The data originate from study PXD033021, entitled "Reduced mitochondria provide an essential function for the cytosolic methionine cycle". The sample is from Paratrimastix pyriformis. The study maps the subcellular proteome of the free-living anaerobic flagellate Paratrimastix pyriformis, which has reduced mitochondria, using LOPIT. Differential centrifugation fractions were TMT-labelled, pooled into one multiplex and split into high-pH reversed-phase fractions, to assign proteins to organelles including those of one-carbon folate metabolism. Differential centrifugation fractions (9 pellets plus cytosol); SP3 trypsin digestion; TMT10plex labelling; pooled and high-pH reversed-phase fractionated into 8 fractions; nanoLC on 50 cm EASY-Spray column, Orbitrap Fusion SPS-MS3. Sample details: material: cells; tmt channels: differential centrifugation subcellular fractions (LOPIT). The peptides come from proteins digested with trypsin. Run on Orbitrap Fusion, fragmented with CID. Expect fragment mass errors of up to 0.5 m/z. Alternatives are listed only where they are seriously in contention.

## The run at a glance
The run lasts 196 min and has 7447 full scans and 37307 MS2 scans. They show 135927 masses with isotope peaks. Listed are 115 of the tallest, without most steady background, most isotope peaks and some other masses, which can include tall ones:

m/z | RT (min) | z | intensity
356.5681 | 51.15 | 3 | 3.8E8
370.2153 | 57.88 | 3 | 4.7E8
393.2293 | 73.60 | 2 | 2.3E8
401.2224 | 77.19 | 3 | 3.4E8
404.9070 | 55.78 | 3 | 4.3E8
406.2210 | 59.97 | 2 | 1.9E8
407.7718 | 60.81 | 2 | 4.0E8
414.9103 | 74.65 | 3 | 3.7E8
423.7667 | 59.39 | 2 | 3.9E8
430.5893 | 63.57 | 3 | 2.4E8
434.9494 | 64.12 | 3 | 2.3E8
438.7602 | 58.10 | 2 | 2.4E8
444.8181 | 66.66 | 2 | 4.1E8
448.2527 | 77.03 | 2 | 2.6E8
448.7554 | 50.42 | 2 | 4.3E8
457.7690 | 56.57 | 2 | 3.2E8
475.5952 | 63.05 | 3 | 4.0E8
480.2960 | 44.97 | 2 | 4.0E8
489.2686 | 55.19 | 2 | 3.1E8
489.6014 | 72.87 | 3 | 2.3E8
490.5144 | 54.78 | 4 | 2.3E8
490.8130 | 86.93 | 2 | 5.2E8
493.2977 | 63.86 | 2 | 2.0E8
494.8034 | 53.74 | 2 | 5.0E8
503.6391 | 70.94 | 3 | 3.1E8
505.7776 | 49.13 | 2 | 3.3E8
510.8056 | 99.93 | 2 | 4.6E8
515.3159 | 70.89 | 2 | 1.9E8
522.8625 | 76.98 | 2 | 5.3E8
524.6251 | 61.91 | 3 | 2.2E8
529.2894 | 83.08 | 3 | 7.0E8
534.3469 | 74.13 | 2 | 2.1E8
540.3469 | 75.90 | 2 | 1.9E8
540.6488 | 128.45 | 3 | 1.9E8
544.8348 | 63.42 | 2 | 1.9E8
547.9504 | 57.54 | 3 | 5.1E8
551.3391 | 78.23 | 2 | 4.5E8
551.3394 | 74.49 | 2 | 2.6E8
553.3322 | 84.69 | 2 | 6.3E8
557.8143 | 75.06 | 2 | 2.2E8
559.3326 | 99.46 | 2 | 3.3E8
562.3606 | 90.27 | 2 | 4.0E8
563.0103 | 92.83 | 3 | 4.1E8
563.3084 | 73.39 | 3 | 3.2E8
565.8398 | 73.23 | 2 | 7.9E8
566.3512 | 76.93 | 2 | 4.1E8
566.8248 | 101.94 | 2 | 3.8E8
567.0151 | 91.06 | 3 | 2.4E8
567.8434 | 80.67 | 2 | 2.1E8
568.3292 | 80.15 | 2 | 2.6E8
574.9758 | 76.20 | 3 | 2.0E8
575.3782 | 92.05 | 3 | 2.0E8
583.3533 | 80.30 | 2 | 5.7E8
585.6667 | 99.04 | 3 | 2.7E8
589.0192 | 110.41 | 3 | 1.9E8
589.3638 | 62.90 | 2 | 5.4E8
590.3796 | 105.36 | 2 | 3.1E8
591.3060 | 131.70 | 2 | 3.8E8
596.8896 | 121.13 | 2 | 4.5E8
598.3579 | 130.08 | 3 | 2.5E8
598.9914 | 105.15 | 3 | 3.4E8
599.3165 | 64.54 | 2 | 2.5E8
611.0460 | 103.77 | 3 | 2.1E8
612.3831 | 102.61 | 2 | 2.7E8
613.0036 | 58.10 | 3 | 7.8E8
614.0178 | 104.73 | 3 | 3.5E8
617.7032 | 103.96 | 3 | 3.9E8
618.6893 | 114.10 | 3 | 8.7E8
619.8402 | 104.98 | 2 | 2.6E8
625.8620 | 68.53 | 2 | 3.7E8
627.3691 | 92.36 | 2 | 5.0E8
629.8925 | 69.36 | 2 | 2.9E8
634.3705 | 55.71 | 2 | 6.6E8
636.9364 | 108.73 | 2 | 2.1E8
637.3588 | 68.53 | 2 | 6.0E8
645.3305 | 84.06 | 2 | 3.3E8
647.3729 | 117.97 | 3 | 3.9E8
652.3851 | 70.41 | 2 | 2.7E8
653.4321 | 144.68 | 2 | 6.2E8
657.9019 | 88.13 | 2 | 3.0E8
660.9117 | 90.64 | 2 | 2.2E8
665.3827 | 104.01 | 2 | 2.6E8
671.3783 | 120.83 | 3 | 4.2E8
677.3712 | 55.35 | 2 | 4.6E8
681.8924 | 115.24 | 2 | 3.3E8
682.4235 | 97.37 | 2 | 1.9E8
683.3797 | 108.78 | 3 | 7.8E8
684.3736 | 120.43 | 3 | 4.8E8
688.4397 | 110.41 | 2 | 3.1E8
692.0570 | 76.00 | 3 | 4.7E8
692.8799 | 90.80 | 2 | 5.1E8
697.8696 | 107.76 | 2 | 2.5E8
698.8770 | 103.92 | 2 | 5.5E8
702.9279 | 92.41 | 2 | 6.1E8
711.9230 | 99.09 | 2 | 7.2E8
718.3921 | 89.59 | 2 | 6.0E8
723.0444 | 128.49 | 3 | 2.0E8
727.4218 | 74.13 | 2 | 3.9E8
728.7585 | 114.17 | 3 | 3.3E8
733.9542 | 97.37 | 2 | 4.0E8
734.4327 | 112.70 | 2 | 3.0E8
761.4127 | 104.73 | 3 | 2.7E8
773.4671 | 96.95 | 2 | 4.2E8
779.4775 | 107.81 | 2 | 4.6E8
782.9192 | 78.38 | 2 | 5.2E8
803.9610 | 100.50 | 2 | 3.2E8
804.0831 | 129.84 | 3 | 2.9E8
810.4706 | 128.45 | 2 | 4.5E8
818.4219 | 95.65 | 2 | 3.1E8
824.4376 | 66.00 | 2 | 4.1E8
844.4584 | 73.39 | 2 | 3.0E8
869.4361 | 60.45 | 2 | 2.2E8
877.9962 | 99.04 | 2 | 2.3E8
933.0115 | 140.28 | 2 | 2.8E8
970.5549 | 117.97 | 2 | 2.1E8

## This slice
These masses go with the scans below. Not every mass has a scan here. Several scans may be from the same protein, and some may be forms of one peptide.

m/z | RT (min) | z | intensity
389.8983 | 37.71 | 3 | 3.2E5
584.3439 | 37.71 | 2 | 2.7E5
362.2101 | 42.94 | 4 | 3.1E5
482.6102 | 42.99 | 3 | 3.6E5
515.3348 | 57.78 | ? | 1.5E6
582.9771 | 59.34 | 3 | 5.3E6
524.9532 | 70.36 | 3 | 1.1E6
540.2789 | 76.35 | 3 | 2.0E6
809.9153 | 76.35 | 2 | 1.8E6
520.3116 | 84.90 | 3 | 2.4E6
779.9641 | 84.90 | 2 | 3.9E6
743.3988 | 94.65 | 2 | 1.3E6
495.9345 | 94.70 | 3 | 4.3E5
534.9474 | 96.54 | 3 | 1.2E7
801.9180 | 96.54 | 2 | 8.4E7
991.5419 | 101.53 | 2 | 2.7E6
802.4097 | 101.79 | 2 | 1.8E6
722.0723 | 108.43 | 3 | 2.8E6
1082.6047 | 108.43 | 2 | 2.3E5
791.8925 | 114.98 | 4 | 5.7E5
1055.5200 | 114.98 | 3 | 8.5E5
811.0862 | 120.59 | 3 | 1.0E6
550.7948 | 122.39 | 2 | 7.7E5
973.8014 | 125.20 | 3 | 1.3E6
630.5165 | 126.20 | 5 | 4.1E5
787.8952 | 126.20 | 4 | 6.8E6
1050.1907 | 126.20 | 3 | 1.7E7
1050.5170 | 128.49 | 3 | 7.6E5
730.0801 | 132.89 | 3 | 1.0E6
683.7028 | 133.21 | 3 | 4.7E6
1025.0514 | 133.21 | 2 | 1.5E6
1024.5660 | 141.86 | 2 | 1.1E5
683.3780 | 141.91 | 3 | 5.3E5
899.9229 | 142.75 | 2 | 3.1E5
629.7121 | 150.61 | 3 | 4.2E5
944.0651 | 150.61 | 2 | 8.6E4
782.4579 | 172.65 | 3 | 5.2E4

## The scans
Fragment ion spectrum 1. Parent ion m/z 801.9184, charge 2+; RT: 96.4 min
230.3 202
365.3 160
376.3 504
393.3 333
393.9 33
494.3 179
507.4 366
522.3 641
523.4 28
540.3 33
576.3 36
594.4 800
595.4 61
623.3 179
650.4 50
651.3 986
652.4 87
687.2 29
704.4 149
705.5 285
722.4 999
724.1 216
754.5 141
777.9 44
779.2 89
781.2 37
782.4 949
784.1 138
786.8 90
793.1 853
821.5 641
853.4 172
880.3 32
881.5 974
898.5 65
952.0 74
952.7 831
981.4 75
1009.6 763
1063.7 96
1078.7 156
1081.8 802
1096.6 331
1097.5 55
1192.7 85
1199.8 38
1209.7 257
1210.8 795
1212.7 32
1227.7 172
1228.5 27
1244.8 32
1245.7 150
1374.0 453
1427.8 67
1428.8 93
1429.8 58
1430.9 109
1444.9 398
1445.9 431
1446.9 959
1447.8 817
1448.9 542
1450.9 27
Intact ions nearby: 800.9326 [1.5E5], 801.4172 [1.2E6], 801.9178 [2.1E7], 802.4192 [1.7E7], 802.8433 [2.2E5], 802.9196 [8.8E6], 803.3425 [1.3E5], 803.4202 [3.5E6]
Assigned peaks:
ion	m/z
y1 +K[TMT6plex]	376.3
y2 +M	507.4
y3 +S	594.4
y4 +Q	722.4
y5 +V	821.5
y6 +M	952.7
y7 +E	1081.8
y8 +E	1210.8
b1 +[TMT6plex]-Y	393.3
b2 +E	522.3
b3 +E	651.3
b4 +M	782.4
b5 +V	881.5
b6 +Q	1009.6
b7 +S	1096.6
b8 +M	1227.7
y3-H2O	576.3
y4-H2O	704.4
y4-NH3	705.5
y7-H2O	1063.7
y8-H2O	1192.7
b8-H2O	1209.7
a1	365.3
a2	494.3
a3	623.3
a4	754.5
a5	853.4
precursor-H2O^2	793.1
b2 isotope	523.4
y3 isotope	595.4
b3 isotope	652.4
b7 isotope	1097.5
b8 isotope	1228.5
Peptide: [TMT6plex]-YEEMVQSMK[TMT6plex]
Certainty: 0.99
From: 14-3-3 protein epsilon (PAPYR_2795, A0ABQ8UP39)

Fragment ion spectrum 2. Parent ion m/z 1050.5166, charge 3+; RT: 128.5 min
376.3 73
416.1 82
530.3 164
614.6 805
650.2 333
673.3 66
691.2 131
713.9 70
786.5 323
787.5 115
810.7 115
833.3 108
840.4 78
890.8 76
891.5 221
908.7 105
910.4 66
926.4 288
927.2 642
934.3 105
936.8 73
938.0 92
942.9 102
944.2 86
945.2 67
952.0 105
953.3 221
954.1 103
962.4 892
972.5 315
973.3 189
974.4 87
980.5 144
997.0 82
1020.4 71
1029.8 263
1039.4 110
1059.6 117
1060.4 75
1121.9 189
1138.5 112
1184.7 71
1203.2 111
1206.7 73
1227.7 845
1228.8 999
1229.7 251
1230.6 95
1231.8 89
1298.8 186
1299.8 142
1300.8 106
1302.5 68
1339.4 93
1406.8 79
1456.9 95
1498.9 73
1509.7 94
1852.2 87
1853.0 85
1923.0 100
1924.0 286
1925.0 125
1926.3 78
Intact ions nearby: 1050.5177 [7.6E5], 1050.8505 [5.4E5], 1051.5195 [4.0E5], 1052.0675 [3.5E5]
Assigned peaks:
ion	m/z
y1 +K[TMT6plex]	376.3
y6	833.3
y7 +Q[Deamidated]	962.4
y8 +P	1059.6
y8^2	530.3
y10 +PA	1227.7
y10^2	614.6
y11 +A	1298.8
y11^2	650.2
y13^2 +GA	713.9
y17^2	938.0
y19^2 +SD	1039.4
b5	786.5
b6 +W	972.5
b10	1406.8
b14^2	890.8
b15^2 +A	926.4
b16 +A	1923.0
b16-H2O^2	953.3
b5 isotope	787.5
y11 isotope	1299.8
Peptide: [TMT6plex]-DNLTLWTSDMTTDGAAPAPQ[Deamidated]AAGEEK[TMT6plex]
Certainty: 0.95
From: 14-3-3 protein epsilon (PAPYR_2795, A0ABQ8UP39)

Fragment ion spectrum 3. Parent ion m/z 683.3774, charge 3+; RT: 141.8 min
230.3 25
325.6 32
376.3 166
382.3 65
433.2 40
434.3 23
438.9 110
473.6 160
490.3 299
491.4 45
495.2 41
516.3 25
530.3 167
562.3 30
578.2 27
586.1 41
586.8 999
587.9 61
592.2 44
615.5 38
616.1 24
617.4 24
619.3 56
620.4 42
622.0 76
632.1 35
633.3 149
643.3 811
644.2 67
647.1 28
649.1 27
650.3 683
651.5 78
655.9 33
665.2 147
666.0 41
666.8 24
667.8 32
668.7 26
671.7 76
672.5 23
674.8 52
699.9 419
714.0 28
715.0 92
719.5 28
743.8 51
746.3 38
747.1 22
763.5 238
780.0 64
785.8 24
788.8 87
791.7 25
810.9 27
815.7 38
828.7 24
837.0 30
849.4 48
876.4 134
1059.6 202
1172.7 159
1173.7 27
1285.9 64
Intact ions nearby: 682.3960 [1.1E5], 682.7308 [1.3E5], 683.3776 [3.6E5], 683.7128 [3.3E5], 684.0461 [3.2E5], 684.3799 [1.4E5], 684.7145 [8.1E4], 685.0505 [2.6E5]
Assigned peaks:
ion	m/z
y1 +K[TMT6plex]	376.3
y2 +N	490.3
y3 +C[Carbamidomethyl]	650.3
y4 +L	763.5
y4^2	382.3
y5 +L	876.4
y5^2	438.9
b3 +[TMT6plex]-M[Oxidation]EL	619.3
b5 +DD	849.4
b6^2 +P	473.6
b7 +L	1059.6
b7^2	530.3
b8 +I	1172.7
b8^2	586.8
b9^2 +L	643.3
b10^2 +L	699.9
b11^2 +C[Carbamidomethyl]	780.0
y3-NH3	633.3
y2 isotope	491.4
y3 isotope	651.5
b8 isotope	1173.7
Peptide: [TMT6plex]-M[Oxidation]ELDDPLILLC[Carbamidomethyl]NK[TMT6plex]
Certainty: 0.99
From: Chaperonin 60 (PAPYR_10635, B0F464)

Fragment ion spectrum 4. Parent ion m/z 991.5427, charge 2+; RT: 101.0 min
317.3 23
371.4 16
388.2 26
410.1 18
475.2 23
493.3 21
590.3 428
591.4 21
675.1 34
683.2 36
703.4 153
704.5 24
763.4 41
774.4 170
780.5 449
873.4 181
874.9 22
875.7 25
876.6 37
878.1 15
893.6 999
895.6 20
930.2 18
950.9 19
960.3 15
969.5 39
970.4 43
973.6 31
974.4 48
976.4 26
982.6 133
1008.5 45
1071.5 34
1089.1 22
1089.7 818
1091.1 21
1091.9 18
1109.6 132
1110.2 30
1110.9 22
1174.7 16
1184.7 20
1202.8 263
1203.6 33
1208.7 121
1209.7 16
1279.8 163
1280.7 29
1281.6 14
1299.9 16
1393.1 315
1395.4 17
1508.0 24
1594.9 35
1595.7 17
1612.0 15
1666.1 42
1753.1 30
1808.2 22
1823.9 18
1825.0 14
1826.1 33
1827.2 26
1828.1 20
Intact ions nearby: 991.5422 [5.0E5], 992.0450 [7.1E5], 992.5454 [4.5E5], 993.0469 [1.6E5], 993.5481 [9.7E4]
Assigned peaks:
ion	m/z
y7	780.5
y8 +L	893.6
y9 +D	1008.5
y10 +T	1109.6
y11 +V	1208.7
y12 +A	1279.8
y13 +I	1393.1
y14 +D	1508.0
y16 +AS	1666.1
b1 +[TMT6plex]-S	317.3
b2 +A	388.2
b3 +S	475.2
b4 +D	590.3
b5 +I	703.4
b6 +A	774.4
b7 +V	873.4
b8 +T	974.4
b9 +D	1089.7
b10 +L	1202.8
b16	1808.2
y7-NH3	763.4
y8-H2O	875.7
y8-NH3	876.6
b9-H2O	1071.5
b10-H2O	1184.7
precursor-H2O^2	982.6
b4 isotope	591.4
b5 isotope	704.5
b10 isotope	1203.6
y11 isotope	1209.7
y12 isotope	1280.7
Peptide: [TMT6plex]-SASDIAVTDLPPTNPVR
Certainty: 0.99
From: 14-3-3 protein epsilon (PAPYR_2795, A0ABQ8UP39)

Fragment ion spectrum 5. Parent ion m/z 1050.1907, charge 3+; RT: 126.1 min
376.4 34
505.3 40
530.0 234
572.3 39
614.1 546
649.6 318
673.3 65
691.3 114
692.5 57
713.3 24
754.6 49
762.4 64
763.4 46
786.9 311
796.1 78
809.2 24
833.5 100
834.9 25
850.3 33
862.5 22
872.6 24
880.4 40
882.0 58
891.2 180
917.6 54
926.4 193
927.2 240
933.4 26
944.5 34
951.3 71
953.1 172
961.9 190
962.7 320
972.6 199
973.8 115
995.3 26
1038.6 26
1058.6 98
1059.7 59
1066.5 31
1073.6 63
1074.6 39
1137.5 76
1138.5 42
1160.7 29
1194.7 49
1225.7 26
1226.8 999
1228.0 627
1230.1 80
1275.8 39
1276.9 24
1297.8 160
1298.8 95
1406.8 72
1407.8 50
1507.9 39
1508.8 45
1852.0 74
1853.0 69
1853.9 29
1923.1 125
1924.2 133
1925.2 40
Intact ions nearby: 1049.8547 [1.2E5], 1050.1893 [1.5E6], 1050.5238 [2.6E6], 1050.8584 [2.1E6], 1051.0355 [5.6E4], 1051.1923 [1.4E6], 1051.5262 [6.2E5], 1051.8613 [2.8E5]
Against scan 2, the neutral mass is about 0.98 Da lighter. Shared peaks include scan 2's b6, b10, b14^2, b15^2, b16, y1, y6 and y8^2.
Assigned peaks:
ion	m/z
y1 +K[TMT6plex]	376.4
y2 +E	505.3
y4 +GE	691.3
y6 +AA	833.5
y8 +PQ	1058.6
y8^2	530.0
y10 +PA	1226.8
y10^2	614.1
y11 +A	1297.8
y11^2	649.6
y18^2	995.3
y19^2 +S	1038.6
b3 +[TMT6plex]-DNL	572.3
b5 +TL	786.9
b6 +W	972.6
b7 +T	1073.6
b8 +S	1160.7
b9 +D	1275.8
b10 +M	1406.8
b11 +T	1507.9
b13^2 +TD	862.5
b14^2 +G	891.2
b15 +A	1852.0
b15^2	926.4
b16 +A	1923.1
b14-H2O^2	882.0
b15-H2O^2	917.6
b16-H2O^2	953.1
y7 or b16^2	961.9
y4 isotope	692.5
b6 isotope	973.8
y8 isotope	1059.7
b7 isotope	1074.6
y10 isotope	1228.0
b9 isotope	1276.9
y11 isotope	1298.8
b10 isotope	1407.8
b11 isotope	1508.8
b15 isotope	1853.0
b16 isotope	1924.2
Peptide: [TMT6plex]-DNLTLWTSDMTTDGAAPAPQAAGEEK[TMT6plex]
Certainty: 0.99
From: 14-3-3 protein epsilon (PAPYR_2795, A0ABQ8UP39)

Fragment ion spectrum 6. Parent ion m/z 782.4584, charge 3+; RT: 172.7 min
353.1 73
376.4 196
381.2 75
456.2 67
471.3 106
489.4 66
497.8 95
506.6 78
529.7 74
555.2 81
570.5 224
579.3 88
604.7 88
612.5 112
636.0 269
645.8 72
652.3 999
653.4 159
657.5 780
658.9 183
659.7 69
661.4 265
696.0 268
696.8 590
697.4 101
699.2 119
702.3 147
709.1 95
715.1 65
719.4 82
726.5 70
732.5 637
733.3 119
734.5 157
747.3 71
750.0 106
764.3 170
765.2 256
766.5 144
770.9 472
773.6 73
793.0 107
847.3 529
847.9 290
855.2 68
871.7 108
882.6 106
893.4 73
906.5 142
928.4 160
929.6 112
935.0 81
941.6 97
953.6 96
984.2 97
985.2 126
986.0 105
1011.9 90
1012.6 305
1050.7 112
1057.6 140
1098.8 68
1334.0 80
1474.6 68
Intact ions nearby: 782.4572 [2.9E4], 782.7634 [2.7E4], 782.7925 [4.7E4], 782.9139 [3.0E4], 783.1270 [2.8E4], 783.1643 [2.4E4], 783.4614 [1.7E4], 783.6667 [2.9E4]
Assigned peaks:
ion	m/z
y5	555.2
y6 +P	652.3
y8 +VM	882.6
y9 +A	953.6
b7	941.6
b8 +A	1012.6
b10^2 +PV	604.7
b11^2 +L	661.4
b12^2 +A	696.8
b13^2 +A	732.5
b15^2 +VM	847.3
b19^2	1057.6
y7-NH3	766.5
y6 isotope	653.4
Peptide: [TMT6plex]-QAQAEALAPVLAAVMPPLLGR
Certainty: 0.90
From: Exportin-T (PAPYR_692, A0ABQ8UUZ4)

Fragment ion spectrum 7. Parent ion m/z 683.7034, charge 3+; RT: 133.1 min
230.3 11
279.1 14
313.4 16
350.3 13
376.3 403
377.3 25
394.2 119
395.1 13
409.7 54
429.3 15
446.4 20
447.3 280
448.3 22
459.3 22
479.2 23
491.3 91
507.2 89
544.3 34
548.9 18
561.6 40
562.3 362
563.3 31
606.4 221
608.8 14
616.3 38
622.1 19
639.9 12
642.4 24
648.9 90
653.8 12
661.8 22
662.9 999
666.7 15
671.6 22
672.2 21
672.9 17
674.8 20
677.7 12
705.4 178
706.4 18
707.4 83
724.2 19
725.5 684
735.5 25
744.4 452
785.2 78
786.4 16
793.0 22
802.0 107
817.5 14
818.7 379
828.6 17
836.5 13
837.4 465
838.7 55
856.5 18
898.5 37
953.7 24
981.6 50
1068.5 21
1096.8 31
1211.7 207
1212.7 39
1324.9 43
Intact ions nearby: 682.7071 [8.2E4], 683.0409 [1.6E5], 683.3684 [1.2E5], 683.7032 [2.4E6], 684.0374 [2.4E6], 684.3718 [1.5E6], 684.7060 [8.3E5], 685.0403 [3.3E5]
Assigned peaks:
ion	m/z
y1 +K[TMT6plex]	376.3
y2 +A	447.3
y3 +D	562.3
y4 +Y	725.5
y6 +DI	953.7
y7 +D	1068.5
y8^2 +Y	616.3
b3 +[TMT6plex]-GTA	459.3
b5 +FV	705.4
b6 +I	818.7
b7 +Y	981.6
b7^2	491.3
b8 +D	1096.8
b9 +D	1211.7
b10 +I	1324.9
b10^2	662.9
b11^2 +Y	744.4
b12^2 +D	802.0
b13^2 +A	837.4
y3-H2O	544.3
y4-H2O	707.4
b11-H2O^2	735.5
b12-H2O^2	793.0
b4 or b9^2	606.4
y1 isotope	377.3
y2 isotope	448.3
y3 isotope	563.3
b5 isotope	706.4
b9 isotope	1212.7
Peptide: [TMT6plex]-GTAFVIYDDIYDAK[TMT6plex]
Certainty: 0.99
From: Splicing factor 3B subunit 6 (PAPYR_1907, A0ABQ8UTM9)

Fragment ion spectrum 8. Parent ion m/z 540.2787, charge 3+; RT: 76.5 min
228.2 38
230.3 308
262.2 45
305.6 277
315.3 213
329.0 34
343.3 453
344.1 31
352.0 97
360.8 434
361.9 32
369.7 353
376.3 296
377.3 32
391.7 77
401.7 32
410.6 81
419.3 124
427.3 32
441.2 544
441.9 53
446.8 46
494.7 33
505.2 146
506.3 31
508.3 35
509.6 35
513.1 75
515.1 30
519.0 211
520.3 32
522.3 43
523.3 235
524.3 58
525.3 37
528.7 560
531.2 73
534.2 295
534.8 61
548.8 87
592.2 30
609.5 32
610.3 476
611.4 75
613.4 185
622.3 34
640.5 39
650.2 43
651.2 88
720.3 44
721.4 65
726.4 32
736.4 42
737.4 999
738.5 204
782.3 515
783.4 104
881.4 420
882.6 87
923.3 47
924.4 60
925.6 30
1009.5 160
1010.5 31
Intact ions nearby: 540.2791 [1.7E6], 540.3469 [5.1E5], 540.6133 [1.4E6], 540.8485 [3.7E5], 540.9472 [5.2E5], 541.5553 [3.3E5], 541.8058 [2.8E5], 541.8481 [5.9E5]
Relative to scan 1, this peptide measures about 15.99 Da heavier. The peaks in common include that scan's b2, b3, b4, b5, b6 and y1. Shifted by that mass: scan 1's y2 to 523.3, y3 to 610.3.
Assigned peaks:
ion	m/z
y1 +K[TMT6plex]	376.3
y2 +M[Oxidation]	523.3
y3 +S	610.3
y3^2	305.6
y4^2 +Q	369.7
y5^2 +V	419.3
b2 +[TMT6plex]-YE	522.3
b3 +E	651.2
b4 +M	782.3
b4^2	391.7
b5 +V	881.4
b5^2	441.2
b6 +Q	1009.5
b7^2 +S	548.8
b8^2 +M[Oxidation]	622.3
y4-NH3	721.4
y4-H2O^2	360.8
b8-H2O^2	613.4
y1 isotope	377.3
y2 isotope	524.3
y3 isotope	611.4
b4 isotope	783.4
b6 isotope	1010.5
Peptide: [TMT6plex]-YEEMVQSM[Oxidation]K[TMT6plex]
Certainty: 0.99
From: 14-3-3 protein epsilon (PAPYR_2795, A0ABQ8UP39)

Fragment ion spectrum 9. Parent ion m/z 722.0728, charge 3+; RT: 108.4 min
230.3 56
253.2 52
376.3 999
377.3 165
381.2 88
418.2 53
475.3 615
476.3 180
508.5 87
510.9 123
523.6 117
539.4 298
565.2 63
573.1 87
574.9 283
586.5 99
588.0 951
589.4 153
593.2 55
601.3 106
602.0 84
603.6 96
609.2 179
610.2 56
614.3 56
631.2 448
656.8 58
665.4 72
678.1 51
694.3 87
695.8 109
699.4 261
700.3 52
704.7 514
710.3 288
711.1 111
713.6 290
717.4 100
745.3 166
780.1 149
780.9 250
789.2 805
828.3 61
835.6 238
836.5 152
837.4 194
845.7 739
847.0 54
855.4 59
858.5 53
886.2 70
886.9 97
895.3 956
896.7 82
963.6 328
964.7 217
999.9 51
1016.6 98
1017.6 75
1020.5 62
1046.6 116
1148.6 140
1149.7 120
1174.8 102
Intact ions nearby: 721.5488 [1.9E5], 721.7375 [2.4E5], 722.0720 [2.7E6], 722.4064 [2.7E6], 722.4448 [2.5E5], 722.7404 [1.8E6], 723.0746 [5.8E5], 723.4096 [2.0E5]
Assigned peaks:
ion	m/z
y1 +K[TMT6plex]	376.3
y2 +V	475.3
y4 +EL	717.4
y7 +GNQ	1016.6
y9^2 +GA	573.1
y10^2 +G	601.3
y11^2 +Q	665.4
b2 +[TMT6plex]-DY	508.5
b3 +T	609.2
b5 +IL	835.6
b6 +Q	963.6
b7 +G	1020.5
b8^2 +G	539.4
b9 +A	1148.6
b9^2	574.9
b10^2 +G	603.6
b13^2 +NQE	789.2
b15^2 +LV	895.3
y4-H2O	699.4
b13-H2O^2	780.1
b15-H2O^2	886.2
b14^2 or y5	845.7
y1 isotope	377.3
y2 isotope	476.3
b3 isotope	610.2
y4-H2O isotope	700.3
b5 isotope	836.5
b6 isotope	964.7
y7 isotope	1017.6
b9 isotope	1149.7
Peptide: [TMT6plex]-DYTILQGGAGNQELVK[TMT6plex]
Certainty: 0.99
From: Chaperonin 60 (PAPYR_10635, B0F464)

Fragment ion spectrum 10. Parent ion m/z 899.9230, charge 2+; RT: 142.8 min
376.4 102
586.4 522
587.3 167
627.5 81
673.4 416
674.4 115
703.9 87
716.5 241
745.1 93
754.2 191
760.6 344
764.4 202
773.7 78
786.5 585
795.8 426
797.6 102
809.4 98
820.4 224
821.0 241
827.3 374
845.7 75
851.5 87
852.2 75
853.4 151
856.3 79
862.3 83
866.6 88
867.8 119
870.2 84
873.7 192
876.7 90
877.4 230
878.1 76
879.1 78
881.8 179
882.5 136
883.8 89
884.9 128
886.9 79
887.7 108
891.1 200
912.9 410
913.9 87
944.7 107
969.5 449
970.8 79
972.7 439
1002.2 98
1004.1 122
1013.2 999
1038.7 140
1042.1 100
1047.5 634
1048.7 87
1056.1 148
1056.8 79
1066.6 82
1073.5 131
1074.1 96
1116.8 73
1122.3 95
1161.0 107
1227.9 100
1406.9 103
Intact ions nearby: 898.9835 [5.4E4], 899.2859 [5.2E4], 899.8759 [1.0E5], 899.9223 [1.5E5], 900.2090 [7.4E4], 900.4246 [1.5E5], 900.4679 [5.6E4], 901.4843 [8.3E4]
Relative to scan 5, this peptide measures about 1349.72 Da lighter. Shared peaks include that scan's b5, b6, b7 and b10.
Assigned peaks:
ion	m/z
y8	827.3
y9 +W	1013.2
b4	673.4
b5 +L	786.5
b6 +W	972.7
b7 +T	1073.5
b10 +SDM	1406.9
precursor-H2O^2	891.1
b4 isotope	674.4
Peptide: [TMT6plex]-DNLTLWTSDMTTDG
Certainty: 0.99
From: 14-3-3 protein epsilon (PAPYR_2795, A0ABQ8UP39)

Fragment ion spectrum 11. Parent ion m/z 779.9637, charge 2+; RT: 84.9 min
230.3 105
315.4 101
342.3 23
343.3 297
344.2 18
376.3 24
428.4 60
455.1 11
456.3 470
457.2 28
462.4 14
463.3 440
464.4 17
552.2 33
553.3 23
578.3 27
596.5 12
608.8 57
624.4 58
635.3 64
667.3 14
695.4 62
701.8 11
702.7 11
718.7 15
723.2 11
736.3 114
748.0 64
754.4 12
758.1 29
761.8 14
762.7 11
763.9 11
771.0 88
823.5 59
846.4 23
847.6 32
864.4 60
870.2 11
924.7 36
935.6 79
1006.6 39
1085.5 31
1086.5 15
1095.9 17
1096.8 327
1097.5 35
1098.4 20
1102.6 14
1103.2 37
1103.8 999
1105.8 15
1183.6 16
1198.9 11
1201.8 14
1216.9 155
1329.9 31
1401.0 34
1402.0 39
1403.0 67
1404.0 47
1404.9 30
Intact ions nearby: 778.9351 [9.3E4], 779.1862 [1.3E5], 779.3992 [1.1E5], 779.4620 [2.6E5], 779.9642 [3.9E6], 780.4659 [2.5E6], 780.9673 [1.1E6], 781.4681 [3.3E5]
Assigned peaks:
ion	m/z
y1 +K[TMT6plex]	376.3
y2 +S	463.3
y3 +D	578.3
y4 +G	635.3
y5 +T	736.3
y6 +Q	864.4
y7 +A	935.6
y8 +A	1006.6
y9 +P	1103.8
y10 +L	1216.9
y10^2	608.8
b1 +[TMT6plex]-L	343.3
b2 +L	456.3
b4 +PA	624.4
b5 +A	695.4
b6 +Q	823.5
b7 +T	924.7
b9 +GD	1096.8
b10 +S	1183.6
y6-H2O	846.4
y6-NH3	847.6
y9-H2O	1085.5
a1	315.4
a2	428.4
precursor-H2O^2	771.0
b2 isotope	457.2
y2 isotope	464.4
Peptide: [TMT6plex]-LLPAAQTGDSK[TMT6plex]
Certainty: 0.99
From: 14-3-3 protein epsilon (PAPYR_2795, A0ABQ8UP39)

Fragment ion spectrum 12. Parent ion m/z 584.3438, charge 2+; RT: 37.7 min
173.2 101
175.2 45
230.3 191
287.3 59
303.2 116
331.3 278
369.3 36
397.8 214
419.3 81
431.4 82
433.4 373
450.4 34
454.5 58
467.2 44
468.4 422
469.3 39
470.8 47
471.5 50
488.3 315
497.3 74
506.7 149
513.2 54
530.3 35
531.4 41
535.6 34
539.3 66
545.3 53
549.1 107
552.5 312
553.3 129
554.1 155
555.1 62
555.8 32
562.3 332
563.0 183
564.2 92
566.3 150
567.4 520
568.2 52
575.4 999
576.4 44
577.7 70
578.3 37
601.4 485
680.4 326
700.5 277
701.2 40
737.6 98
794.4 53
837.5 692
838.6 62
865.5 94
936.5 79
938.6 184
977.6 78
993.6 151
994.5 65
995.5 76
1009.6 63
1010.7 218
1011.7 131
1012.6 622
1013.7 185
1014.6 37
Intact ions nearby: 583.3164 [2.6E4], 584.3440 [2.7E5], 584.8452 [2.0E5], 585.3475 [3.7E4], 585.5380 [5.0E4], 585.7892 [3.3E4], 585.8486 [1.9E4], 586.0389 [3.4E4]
Assigned peaks:
ion	m/z
y1 +R	175.2
y3 +AG	303.2
y5 +GA	431.4
y6 +G	488.3
y7 +L	601.4
y8 +V	700.5
y9 +H	837.5
y9^2	419.3
b1 +[TMT6plex]-T	331.3
b2 +H	468.4
b3 +V	567.4
b4 +L	680.4
b5 +G	737.6
b6 +G	794.4
b6^2	397.8
b7 +A	865.5
b7^2	433.4
b8 +A	936.5
b9 +G	993.6
b2-H2O	450.4
a3	539.3
precursor-H2O^2	575.4
b2 isotope	469.3
b3 isotope	568.2
y9 isotope	838.6
b9 isotope	994.5
Peptide: [TMT6plex]-THVLGGAAGR
Certainty: 0.99
From: Ubiquitin-conjugating enzyme (PAPYR_3778, A0ABQ8ULJ2)

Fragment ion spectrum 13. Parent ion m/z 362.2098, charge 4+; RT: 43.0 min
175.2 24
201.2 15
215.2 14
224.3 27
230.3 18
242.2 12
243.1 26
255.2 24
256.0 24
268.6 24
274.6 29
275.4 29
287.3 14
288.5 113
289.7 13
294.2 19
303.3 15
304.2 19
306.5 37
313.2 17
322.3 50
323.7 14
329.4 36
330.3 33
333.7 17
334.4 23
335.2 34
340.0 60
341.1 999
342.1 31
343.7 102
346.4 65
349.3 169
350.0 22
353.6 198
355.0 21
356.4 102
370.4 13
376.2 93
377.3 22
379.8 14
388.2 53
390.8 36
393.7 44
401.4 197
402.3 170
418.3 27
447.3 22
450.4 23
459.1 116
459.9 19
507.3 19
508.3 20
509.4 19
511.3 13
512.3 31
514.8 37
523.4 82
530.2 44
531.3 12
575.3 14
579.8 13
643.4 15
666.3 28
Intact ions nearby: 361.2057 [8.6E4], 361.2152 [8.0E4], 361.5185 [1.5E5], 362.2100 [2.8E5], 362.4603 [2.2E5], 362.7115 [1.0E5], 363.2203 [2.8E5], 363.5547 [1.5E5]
Assigned peaks:
ion	m/z
y1 +R	175.2
y2 +I	288.5
b6^2	459.1
b7^3 or y8^3	349.3
y3 or b2	401.4
y8^2 or b7^2	523.4
Peptide: [TMT6plex]-GNQHHLELIR
Certainty: 0.99
From: 14-3-3 protein epsilon (PAPYR_2795, A0ABQ8UP39)

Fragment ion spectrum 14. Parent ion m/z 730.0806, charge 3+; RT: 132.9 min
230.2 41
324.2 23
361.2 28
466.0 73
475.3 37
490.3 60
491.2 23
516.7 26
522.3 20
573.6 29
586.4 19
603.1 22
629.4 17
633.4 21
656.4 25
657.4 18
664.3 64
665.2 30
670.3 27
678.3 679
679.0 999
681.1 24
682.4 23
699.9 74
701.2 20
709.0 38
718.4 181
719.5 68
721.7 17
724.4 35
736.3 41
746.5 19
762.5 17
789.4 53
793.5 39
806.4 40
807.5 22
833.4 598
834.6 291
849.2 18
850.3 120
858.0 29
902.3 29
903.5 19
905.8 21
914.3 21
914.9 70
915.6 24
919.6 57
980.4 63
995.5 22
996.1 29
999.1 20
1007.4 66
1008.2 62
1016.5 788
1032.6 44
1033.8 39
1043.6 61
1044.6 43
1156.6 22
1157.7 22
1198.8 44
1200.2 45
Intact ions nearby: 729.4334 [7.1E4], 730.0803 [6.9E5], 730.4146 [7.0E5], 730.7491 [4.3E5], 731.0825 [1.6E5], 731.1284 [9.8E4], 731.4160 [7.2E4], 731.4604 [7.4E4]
Assigned peaks:
ion	m/z
y4	806.4
y5 +L	919.6
y6 +L	1032.6
y7^2 +I	573.6
y9^2 +PL	678.3
y11^2 +DD	793.5
y12^2 +L	850.3
b1 +[TMT6plex]-M	361.2
b2 +E	490.3
b4 +LD	718.4
b5 +D	833.4
b7 +PL	1043.6
b7^2	522.3
b8 +I	1156.6
b2 isotope	491.2
b4 isotope	719.5
y4 isotope	807.5
b7 isotope	1044.6
Peptide: [TMT6plex]-MELDDPLILLC[Carbamidomethyl]NK[TMT6plex]R
Certainty: 0.99
From: Chaperonin 60 (PAPYR_10635, B0F464)

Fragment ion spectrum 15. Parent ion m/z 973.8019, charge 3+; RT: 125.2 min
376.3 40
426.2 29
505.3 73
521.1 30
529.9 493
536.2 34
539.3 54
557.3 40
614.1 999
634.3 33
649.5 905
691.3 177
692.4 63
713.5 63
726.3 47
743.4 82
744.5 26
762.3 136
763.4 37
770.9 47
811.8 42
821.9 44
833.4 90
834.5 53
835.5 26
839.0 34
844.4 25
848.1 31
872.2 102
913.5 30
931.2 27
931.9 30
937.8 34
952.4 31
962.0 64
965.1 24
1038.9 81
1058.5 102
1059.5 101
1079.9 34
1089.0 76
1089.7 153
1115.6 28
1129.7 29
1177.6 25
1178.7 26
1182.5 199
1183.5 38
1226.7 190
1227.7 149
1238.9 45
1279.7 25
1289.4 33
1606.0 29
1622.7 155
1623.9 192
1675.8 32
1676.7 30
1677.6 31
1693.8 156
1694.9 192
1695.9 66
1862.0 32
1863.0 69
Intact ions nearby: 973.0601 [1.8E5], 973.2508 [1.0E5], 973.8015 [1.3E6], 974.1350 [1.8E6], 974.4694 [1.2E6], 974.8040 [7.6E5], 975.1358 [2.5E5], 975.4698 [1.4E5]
Against scan 5, this peptide measures about 229.17 Da lighter. Shared peaks include scan 5's y4, y6, y8, y8^2, y10, y10^2, y11^2 and y19^2. Shifted by that mass: scan 5's b5 to 557.3, b6 to 743.4, b7 to 844.4, b10 to 1177.6, b15 to 1622.7.
Assigned peaks:
ion	m/z
y1 +K[TMT6plex]	376.3
y2 +E	505.3
y3 +E	634.3
y4 +G	691.3
y5 +A	762.3
y6 +A	833.4
y8 +PQ	1058.5
y8^2	529.9
y9 +A	1129.7
y10 +P	1226.7
y10^2	614.1
y11^2 +A	649.5
y13^2 +GA	713.5
y14^2 +D	770.9
y16^2 +TT	872.2
y17^2 +M	937.8
y19^2 +SD	1038.9
y20^2 +T	1089.0
y21^2 +W	1182.5
y22^2 +L	1238.9
b5	557.3
b6 +W	743.4
b7 +T	844.4
b10 +SDM	1177.6
b15	1622.7
b15^2	811.8
b16 +A	1693.8
b18 +PA	1862.0
y11-H2O	1279.7
y15-H2O	1623.9
b4-H2O	426.2
b5-H2O	539.3
b6-NH3	726.3
b8-H2O	913.5
y4 isotope	692.4
y5 isotope	763.4
y6 isotope	834.5
y10 isotope	1227.7
b16 isotope	1694.9
Peptide: DNLTLWTSDMTTDGAAPAPQAAGEEK[TMT6plex]
Certainty: 0.99
From: 14-3-3 protein epsilon (PAPYR_2795, A0ABQ8UP39)

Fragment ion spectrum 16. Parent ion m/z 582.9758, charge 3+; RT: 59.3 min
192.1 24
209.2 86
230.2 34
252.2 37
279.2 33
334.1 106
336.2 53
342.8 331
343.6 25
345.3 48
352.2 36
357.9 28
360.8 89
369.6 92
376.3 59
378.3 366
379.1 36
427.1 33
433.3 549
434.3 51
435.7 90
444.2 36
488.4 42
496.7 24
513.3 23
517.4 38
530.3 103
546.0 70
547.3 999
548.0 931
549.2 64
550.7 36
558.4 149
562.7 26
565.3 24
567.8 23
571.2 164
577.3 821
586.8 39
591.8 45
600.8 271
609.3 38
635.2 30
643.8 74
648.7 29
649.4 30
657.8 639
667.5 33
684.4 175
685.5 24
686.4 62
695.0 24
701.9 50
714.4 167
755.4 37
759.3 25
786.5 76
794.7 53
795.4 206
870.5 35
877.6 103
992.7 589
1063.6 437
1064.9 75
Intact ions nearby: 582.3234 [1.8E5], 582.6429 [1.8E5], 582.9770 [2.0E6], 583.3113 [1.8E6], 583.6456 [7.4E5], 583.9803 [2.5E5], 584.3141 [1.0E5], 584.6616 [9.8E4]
Assigned peaks:
ion	m/z
y1 +K[TMT6plex]	376.3
y2 +G	433.3
y3 +N	547.3
y4 +H	684.4
y4^2	342.8
y5^2 +A	378.3
y6 +D	870.5
y7^2 +Y	517.4
y8^2 +G	546.0
y11^2 +VNV	701.9
b1 +[TMT6plex]-D	345.3
b2 +V	444.2
b3 +N	558.4
b5 +VG	714.4
b6 +Y	877.6
b7 +D	992.7
b8 +A	1063.6
b9^2 +H	600.8
b10^2 +N	657.8
y4-NH3	667.5
y6^2 or y10^3	435.7
a3 or y3-NH3	530.3
precursor-H2O^3	577.3
y2 isotope	434.3
y4 isotope	685.5
Peptide: [TMT6plex]-DVNVGYDAHNGK[TMT6plex]
Certainty: 0.99
From: Chaperonin 60 (PAPYR_10635, B0F464)

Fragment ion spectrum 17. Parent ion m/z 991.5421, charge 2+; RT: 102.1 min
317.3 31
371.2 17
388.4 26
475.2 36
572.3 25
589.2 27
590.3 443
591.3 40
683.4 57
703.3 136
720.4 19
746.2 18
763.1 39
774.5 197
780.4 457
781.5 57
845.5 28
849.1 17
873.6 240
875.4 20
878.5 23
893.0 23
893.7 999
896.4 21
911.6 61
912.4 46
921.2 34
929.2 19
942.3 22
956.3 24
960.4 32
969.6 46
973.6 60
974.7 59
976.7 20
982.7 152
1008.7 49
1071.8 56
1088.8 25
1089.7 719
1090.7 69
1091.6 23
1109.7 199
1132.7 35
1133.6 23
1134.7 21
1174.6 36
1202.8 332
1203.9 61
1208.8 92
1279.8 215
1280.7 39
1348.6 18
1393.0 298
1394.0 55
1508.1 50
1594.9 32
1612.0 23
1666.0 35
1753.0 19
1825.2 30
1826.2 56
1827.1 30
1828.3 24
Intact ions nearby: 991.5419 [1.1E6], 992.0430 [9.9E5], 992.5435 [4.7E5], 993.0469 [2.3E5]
The same precursor as scan 4. Shared peaks include that scan's y7, y8, y9, y10, y11, y12, y13 and y16.
Assigned peaks:
ion	m/z
y6	683.4
y7 +P	780.4
y8 +L	893.7
y9 +D	1008.7
y10 +T	1109.7
y11 +V	1208.8
y12 +A	1279.8
y13 +I	1393.0
y16 +ASD	1666.0
b1 +[TMT6plex]-S	317.3
b2 +A	388.4
b3 +S	475.2
b4 +D	590.3
b5 +I	703.3
b6 +A	774.5
b7 +V	873.6
b8 +T	974.7
b9 +D	1089.7
b10 +L	1202.8
b14	1612.0
b4-H2O	572.3
a7	845.5
precursor-H2O^2	982.7
b4 isotope	591.3
y7 isotope	781.5
b9 isotope	1090.7
b10 isotope	1203.9
y12 isotope	1280.7
y13 isotope	1394.0
Peptide: [TMT6plex]-SASDIAVTDLPPTNPVR
Certainty: 0.99
From: 14-3-3 protein epsilon (PAPYR_2795, A0ABQ8UP39)

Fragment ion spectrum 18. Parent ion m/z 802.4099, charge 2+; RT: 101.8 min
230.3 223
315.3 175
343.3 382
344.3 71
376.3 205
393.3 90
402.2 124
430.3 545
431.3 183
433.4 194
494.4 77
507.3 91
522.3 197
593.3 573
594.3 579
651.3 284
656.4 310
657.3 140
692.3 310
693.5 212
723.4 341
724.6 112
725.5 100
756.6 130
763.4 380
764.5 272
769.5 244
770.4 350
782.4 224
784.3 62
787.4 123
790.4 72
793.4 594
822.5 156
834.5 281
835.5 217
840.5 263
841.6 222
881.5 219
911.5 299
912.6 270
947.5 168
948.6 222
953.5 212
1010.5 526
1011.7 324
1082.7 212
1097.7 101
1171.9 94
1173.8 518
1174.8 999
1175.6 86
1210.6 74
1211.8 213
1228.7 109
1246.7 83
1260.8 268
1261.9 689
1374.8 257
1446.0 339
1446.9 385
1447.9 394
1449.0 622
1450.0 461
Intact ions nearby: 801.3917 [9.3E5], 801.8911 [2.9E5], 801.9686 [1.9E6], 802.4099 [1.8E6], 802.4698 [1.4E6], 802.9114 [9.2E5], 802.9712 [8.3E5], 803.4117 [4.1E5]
Against scan 1, the neutral mass is about 0.98 Da heavier. Recurring here: that scan's b1, b2, b3, b4, b5, y1, y2 and y3.
Assigned peaks:
ion	m/z
y1 +K[TMT6plex]	376.3
y2 +M	507.3
y3 +S	594.3
y4 +Q[Deamidated]	723.4
y5 +V	822.5
y6 +M	953.5
y7 +E	1082.7
y8 +E	1211.8
b1 +[TMT6plex]-Y	393.3
b2 +E	522.3
b3 +E	651.3
b4 +M	782.4
b5 +V	881.5
b6 +Q[Deamidated]	1010.5
b7 +S	1097.7
b8 +M	1228.7
b8-H2O	1210.6
a2	494.4
precursor-H2O^2	793.4
y4 isotope	724.6
b6 isotope	1011.7
Peptide: [TMT6plex]-YEEMVQ[Deamidated]SMK[TMT6plex]
Certainty: 0.99
From: 14-3-3 protein epsilon (PAPYR_2795, A0ABQ8UP39)

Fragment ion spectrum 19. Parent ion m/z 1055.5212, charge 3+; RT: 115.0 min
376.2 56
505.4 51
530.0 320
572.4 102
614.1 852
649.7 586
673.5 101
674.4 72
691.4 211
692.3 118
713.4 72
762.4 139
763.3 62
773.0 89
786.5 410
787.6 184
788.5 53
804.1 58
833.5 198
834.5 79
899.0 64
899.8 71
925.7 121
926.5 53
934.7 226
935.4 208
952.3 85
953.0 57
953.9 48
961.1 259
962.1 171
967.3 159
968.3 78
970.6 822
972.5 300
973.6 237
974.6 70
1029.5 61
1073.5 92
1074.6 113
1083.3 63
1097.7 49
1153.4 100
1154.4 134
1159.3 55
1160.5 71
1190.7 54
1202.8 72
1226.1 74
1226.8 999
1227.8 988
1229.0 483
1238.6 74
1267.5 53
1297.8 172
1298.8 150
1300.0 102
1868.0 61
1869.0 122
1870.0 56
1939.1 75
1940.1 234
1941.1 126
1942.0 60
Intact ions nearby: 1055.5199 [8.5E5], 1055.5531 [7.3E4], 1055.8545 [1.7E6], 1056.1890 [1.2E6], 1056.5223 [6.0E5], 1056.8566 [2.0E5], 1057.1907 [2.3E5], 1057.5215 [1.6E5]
Compared with scan 5, this peptide measures about 15.99 Da heavier. Shared peaks include scan 5's y2, y4, y6, y8^2, y10, y10^2, y11 and y11^2. Shifted by that mass, divided by the ion's charge: that scan's b14^2 to 899.0, b15 to 1868.0, b15^2 to 934.7, b16 to 1939.1.
Assigned peaks:
ion	m/z
y1 +K[TMT6plex]	376.2
y2 +E	505.4
y4 +GE	691.4
y5 +A	762.4
y6 +A	833.5
y8^2 +PQ	530.0
y10 +PA	1226.8
y10^2	614.1
y11 +A	1297.8
y11^2	649.7
y13^2 +GA	713.4
b3 +[TMT6plex]-DNL	572.4
b4 +T	673.5
b5 +L	786.5
b6 +W	972.5
b7 +T	1073.5
b8 +S	1160.5
b14^2	899.0
b15 +A	1868.0
b15^2	934.7
b16 +A	1939.1
b15-H2O^2	925.7
b16-H2O^2	961.1
y4 isotope	692.3
y5 isotope	763.3
b5 isotope	787.6
y6 isotope	834.5
b6 isotope	973.6
y11 isotope	1298.8
Peptide: [TMT6plex]-DNLTLWTSDM[Oxidation]TTDGAAPAPQAAGEEK[TMT6plex]
Certainty: 0.99
From: 14-3-3 protein epsilon (PAPYR_2795, A0ABQ8UP39)

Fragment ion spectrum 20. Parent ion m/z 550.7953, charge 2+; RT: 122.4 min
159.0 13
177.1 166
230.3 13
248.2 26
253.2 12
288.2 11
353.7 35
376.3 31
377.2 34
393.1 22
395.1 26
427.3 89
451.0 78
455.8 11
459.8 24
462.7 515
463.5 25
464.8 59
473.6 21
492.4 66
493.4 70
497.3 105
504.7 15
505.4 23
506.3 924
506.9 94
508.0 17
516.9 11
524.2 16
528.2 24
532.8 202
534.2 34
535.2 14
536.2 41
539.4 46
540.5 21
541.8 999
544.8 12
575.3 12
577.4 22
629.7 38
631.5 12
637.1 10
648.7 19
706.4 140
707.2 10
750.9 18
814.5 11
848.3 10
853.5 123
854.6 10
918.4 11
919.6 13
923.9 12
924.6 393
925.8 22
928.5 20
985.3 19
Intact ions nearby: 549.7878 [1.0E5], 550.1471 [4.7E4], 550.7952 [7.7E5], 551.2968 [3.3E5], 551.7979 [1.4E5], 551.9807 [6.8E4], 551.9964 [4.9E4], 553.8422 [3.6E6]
Assigned peaks:
ion	m/z
y2 +SA	177.1
y3 +A	248.2
y4 +F	395.1
b1 +[TMT6plex]-Y	393.1
b2 +L	506.3
b3 +A	577.4
b4 +E	706.4
b5 +F	853.5
b6 +A	924.6
y4-H2O	377.2
precursor-H2O^2	541.8
b4 isotope	707.2
b5 isotope	854.6
Peptide: [TMT6plex]-YLAEFASA
Certainty: 0.99
From: 14-3-3 protein epsilon (PAPYR_2795, A0ABQ8UP39)

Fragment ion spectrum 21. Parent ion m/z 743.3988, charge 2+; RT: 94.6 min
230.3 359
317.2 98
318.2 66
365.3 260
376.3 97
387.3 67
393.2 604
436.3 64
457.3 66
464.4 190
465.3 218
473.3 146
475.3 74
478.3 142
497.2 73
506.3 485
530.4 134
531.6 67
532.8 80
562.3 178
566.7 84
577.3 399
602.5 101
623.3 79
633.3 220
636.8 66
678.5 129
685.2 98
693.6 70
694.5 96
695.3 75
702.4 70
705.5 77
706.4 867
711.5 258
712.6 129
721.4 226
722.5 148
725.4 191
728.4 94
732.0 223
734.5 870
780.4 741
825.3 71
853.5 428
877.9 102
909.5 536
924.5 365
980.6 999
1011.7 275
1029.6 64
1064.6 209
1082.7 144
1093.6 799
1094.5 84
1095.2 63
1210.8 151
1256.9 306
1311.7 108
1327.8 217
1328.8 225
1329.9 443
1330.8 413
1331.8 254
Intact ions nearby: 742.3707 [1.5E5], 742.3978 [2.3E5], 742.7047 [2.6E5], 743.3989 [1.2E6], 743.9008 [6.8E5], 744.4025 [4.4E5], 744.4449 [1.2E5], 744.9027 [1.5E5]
Against scan 20, this peptide measures about 385.21 Da heavier. Shared peaks include scan 20's b1, b2, b3, b4, b5 and b6. Shifted by that mass: scan 20's y2 to 562.3 (y5 here), y3 to 633.3 (y6 here), y4 to 780.4 (y7 here).
Assigned peaks:
ion	m/z
y4	475.3
y5 +S	562.3
y6 +A	633.3
y6^2	317.2
y7 +F	780.4
y8 +E	909.5
y9 +A	980.6
y10 +L	1093.6
b1 +[TMT6plex]-Y	393.2
b2 +L	506.3
b3 +A	577.3
b4 +E	706.4
b5 +F	853.5
b6 +A	924.5
b8 +SA	1082.7
b9 +Q	1210.8
b10 +T	1311.7
y3-NH3	387.3
y4-H2O	457.3
b8-H2O	1064.6
a1	365.3
a2	478.3
precursor-H2O^2	734.5
y10 isotope	1094.5
Peptide: [TMT6plex]-YLAEFASAQTR
Certainty: 0.99
From: 14-3-3 protein epsilon (PAPYR_2795, A0ABQ8UP39)

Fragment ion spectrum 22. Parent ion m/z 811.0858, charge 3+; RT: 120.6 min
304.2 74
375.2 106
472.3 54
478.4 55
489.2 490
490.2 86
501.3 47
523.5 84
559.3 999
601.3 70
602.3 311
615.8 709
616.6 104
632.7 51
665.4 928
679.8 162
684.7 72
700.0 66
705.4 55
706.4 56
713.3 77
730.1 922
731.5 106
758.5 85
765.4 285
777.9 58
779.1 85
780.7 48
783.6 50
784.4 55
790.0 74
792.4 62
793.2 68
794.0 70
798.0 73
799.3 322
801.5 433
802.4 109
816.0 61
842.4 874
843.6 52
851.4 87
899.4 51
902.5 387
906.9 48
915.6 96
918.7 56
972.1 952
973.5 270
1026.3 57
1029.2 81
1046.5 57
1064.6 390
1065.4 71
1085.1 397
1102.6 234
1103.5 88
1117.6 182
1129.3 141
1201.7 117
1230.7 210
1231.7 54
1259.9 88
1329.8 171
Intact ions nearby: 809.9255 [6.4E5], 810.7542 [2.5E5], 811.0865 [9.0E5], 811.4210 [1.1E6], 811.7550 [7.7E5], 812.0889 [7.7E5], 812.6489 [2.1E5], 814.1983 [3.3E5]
Assigned peaks:
ion	m/z
y2 +ER	304.2
y3 +A	375.2
y4 +N	489.2
y5 +L	602.3
y7 +AQ	801.5
y8 +T	902.5
y9 +A	973.5
y10 +E	1102.6
y11 +V	1201.7
y11^2	601.3
b3 +[TMT6plex]-LTG	501.3
b5 +EQ	758.5
b7 +C[Carbamidomethyl]Q	1046.5
b8 +A	1117.6
b8^2	559.3
b9 +L	1230.7
b9^2	615.8
b10 +V	1329.8
b10^2	665.4
b11^2 +E	730.1
b12^2 +A	765.4
b13^2 +T	816.0
b14^2 +A	851.4
b15^2 +Q	915.6
b16^2 +L	972.1
b17^2 +N	1029.2
b18^2 +A	1064.6
b19^2 +E	1129.3
y4-NH3	472.3
y7-H2O	783.6
y7-NH3	784.4
b14-H2O^2	842.4
y4 isotope	490.2
y7 isotope	802.4
y10 isotope	1103.5
b9 isotope	1231.7
Peptide: [TMT6plex]-LTGEQC[Carbamidomethyl]QALVEATAQLNAER
Certainty: 0.99
From: Exportin-T (PAPYR_692, A0ABQ8UUZ4)

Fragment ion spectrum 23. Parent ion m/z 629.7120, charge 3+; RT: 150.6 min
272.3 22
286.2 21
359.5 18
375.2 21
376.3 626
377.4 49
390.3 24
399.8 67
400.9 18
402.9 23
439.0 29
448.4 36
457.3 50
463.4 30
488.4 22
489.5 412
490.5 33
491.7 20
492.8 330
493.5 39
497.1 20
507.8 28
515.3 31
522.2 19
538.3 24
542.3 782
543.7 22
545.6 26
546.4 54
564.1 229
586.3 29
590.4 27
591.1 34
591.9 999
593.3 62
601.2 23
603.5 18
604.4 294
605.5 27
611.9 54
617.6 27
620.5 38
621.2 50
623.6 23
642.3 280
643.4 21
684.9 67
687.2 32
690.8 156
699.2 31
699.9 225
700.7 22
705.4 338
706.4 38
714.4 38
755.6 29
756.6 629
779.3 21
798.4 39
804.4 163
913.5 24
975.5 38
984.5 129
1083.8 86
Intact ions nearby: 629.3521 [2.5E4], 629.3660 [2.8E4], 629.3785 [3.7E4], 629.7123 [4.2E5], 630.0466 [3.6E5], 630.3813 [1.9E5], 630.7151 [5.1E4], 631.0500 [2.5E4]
Assigned peaks:
ion	m/z
y1 +K[TMT6plex]	376.3
y2 +L	489.5
y3 +D	604.4
y4 +T	705.4
y5 +V	804.4
b3 +[TMT6plex]-GID	515.3
b6 +LAV	798.4
b7 +D	913.5
b7^2	457.3
b8 +A	984.5
b8^2	492.8
b9 +V	1083.8
b9^2	542.3
b10^2 +V	591.9
b11^2 +T	642.3
b12^2 +D	699.9
b13^2 +L	756.6
b12-H2O^2	690.8
y1 isotope	377.4
y2 isotope	490.5
y3 isotope	605.5
y4 isotope	706.4
Peptide: [TMT6plex]-GIDLAVDAVVTDLK[TMT6plex]
Certainty: 0.99
From: Chaperonin 60 (PAPYR_10635, B0F464)

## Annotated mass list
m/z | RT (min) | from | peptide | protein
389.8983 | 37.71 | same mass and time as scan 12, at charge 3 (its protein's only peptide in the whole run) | [TMT6plex]-THVLGGAAGR | Ubiquitin-conjugating enzyme (A0ABQ8ULJ2) (rests on one peptide)
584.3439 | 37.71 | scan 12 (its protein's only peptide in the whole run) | [TMT6plex]-THVLGGAAGR | Ubiquitin-conjugating enzyme (A0ABQ8ULJ2) (rests on one peptide)
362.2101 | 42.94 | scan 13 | [TMT6plex]-GNQHHLELIR | 14-3-3 protein epsilon (A0ABQ8UP39)
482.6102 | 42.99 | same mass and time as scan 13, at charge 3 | [TMT6plex]-GNQHHLELIR | 14-3-3 protein epsilon (A0ABQ8UP39)
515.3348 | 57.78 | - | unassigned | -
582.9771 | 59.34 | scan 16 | [TMT6plex]-DVNVGYDAHNGK[TMT6plex] | Chaperonin 60 (B0F464)
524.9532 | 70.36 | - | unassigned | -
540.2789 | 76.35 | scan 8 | [TMT6plex]-YEEMVQSM[Oxidation]K[TMT6plex] | 14-3-3 protein epsilon (A0ABQ8UP39)
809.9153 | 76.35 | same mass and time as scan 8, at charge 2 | [TMT6plex]-YEEMVQSM[Oxidation]K[TMT6plex] | 14-3-3 protein epsilon (A0ABQ8UP39)
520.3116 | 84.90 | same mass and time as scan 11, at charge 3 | [TMT6plex]-LLPAAQTGDSK[TMT6plex] | 14-3-3 protein epsilon (A0ABQ8UP39)
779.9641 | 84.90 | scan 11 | [TMT6plex]-LLPAAQTGDSK[TMT6plex] | 14-3-3 protein epsilon (A0ABQ8UP39)
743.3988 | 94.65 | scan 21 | [TMT6plex]-YLAEFASAQTR | 14-3-3 protein epsilon (A0ABQ8UP39)
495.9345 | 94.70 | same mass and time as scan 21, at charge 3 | [TMT6plex]-YLAEFASAQTR | 14-3-3 protein epsilon (A0ABQ8UP39)
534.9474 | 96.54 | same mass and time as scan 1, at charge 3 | [TMT6plex]-YEEMVQSMK[TMT6plex] | 14-3-3 protein epsilon (A0ABQ8UP39)
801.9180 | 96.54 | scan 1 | [TMT6plex]-YEEMVQSMK[TMT6plex] | 14-3-3 protein epsilon (A0ABQ8UP39)
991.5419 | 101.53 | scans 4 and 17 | [TMT6plex]-SASDIAVTDLPPTNPVR | 14-3-3 protein epsilon (A0ABQ8UP39)
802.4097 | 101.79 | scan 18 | [TMT6plex]-YEEMVQ[Deamidated]SMK[TMT6plex] | 14-3-3 protein epsilon (A0ABQ8UP39)
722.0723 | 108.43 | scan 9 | [TMT6plex]-DYTILQGGAGNQELVK[TMT6plex] | Chaperonin 60 (B0F464)
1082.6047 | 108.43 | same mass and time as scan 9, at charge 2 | [TMT6plex]-DYTILQGGAGNQELVK[TMT6plex] | Chaperonin 60 (B0F464)
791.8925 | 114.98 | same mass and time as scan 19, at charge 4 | [TMT6plex]-DNLTLWTSDM[Oxidation]TTDGAAPAPQAAGEEK[TMT6plex] | 14-3-3 protein epsilon (A0ABQ8UP39)
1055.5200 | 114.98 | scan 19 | [TMT6plex]-DNLTLWTSDM[Oxidation]TTDGAAPAPQAAGEEK[TMT6plex] | 14-3-3 protein epsilon (A0ABQ8UP39)
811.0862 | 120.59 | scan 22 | [TMT6plex]-LTGEQC[Carbamidomethyl]QALVEATAQLNAER | Exportin-T (A0ABQ8UUZ4)
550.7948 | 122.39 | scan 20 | [TMT6plex]-YLAEFASA | 14-3-3 protein epsilon (A0ABQ8UP39)
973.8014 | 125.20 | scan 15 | DNLTLWTSDMTTDGAAPAPQAAGEEK[TMT6plex] | 14-3-3 protein epsilon (A0ABQ8UP39)
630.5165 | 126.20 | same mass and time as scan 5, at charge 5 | [TMT6plex]-DNLTLWTSDMTTDGAAPAPQAAGEEK[TMT6plex] | 14-3-3 protein epsilon (A0ABQ8UP39)
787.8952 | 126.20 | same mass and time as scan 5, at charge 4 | [TMT6plex]-DNLTLWTSDMTTDGAAPAPQAAGEEK[TMT6plex] | 14-3-3 protein epsilon (A0ABQ8UP39)
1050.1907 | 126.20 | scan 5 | [TMT6plex]-DNLTLWTSDMTTDGAAPAPQAAGEEK[TMT6plex] | 14-3-3 protein epsilon (A0ABQ8UP39)
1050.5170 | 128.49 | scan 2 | [TMT6plex]-DNLTLWTSDMTTDGAAPAPQ[Deamidated]AAGEEK[TMT6plex] | 14-3-3 protein epsilon (A0ABQ8UP39)
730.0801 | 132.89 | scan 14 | [TMT6plex]-MELDDPLILLC[Carbamidomethyl]NK[TMT6plex]R | Chaperonin 60 (B0F464)
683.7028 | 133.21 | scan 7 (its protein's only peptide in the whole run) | [TMT6plex]-GTAFVIYDDIYDAK[TMT6plex] | Splicing factor 3B subunit 6 (A0ABQ8UTM9) (rests on one peptide)
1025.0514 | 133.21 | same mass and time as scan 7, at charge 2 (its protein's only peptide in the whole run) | [TMT6plex]-GTAFVIYDDIYDAK[TMT6plex] | Splicing factor 3B subunit 6 (A0ABQ8UTM9) (rests on one peptide)
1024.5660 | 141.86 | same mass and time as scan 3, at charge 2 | [TMT6plex]-M[Oxidation]ELDDPLILLC[Carbamidomethyl]NK[TMT6plex] | Chaperonin 60 (B0F464)
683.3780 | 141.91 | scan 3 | [TMT6plex]-M[Oxidation]ELDDPLILLC[Carbamidomethyl]NK[TMT6plex] | Chaperonin 60 (B0F464)
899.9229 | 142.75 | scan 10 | [TMT6plex]-DNLTLWTSDMTTDG | 14-3-3 protein epsilon (A0ABQ8UP39)
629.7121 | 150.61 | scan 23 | [TMT6plex]-GIDLAVDAVVTDLK[TMT6plex] | Chaperonin 60 (B0F464)
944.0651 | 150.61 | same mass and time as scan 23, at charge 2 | [TMT6plex]-GIDLAVDAVVTDLK[TMT6plex] | Chaperonin 60 (B0F464)
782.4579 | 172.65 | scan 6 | [TMT6plex]-QAQAEALAPVLAAVMPPLLGR | Exportin-T (A0ABQ8UUZ4)

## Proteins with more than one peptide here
- Scans 1, 2, 4, 5, 8, 10, 11, 13, 15, 17, 18, 19, 20 and 21: 8 peptides of 14-3-3 protein epsilon (PAPYR_2795, A0ABQ8UP39). These scans cover residues 22-30, 76-85, 110-120, 133-143, 156-172 and 228-253 of its 266 residues.
- Scans 3, 9, 14, 16 and 23: 5 peptides of Chaperonin 60 (PAPYR_10635, B0F464). These scans cover residues 134-147, 228-241, 344-359 and 493-504 of its 561 residues.
- Scans 6 and 22: 2 peptides of Exportin-T (PAPYR_692, A0ABQ8UUZ4). These scans cover residues 659-679 and 853-872 of its 887 residues.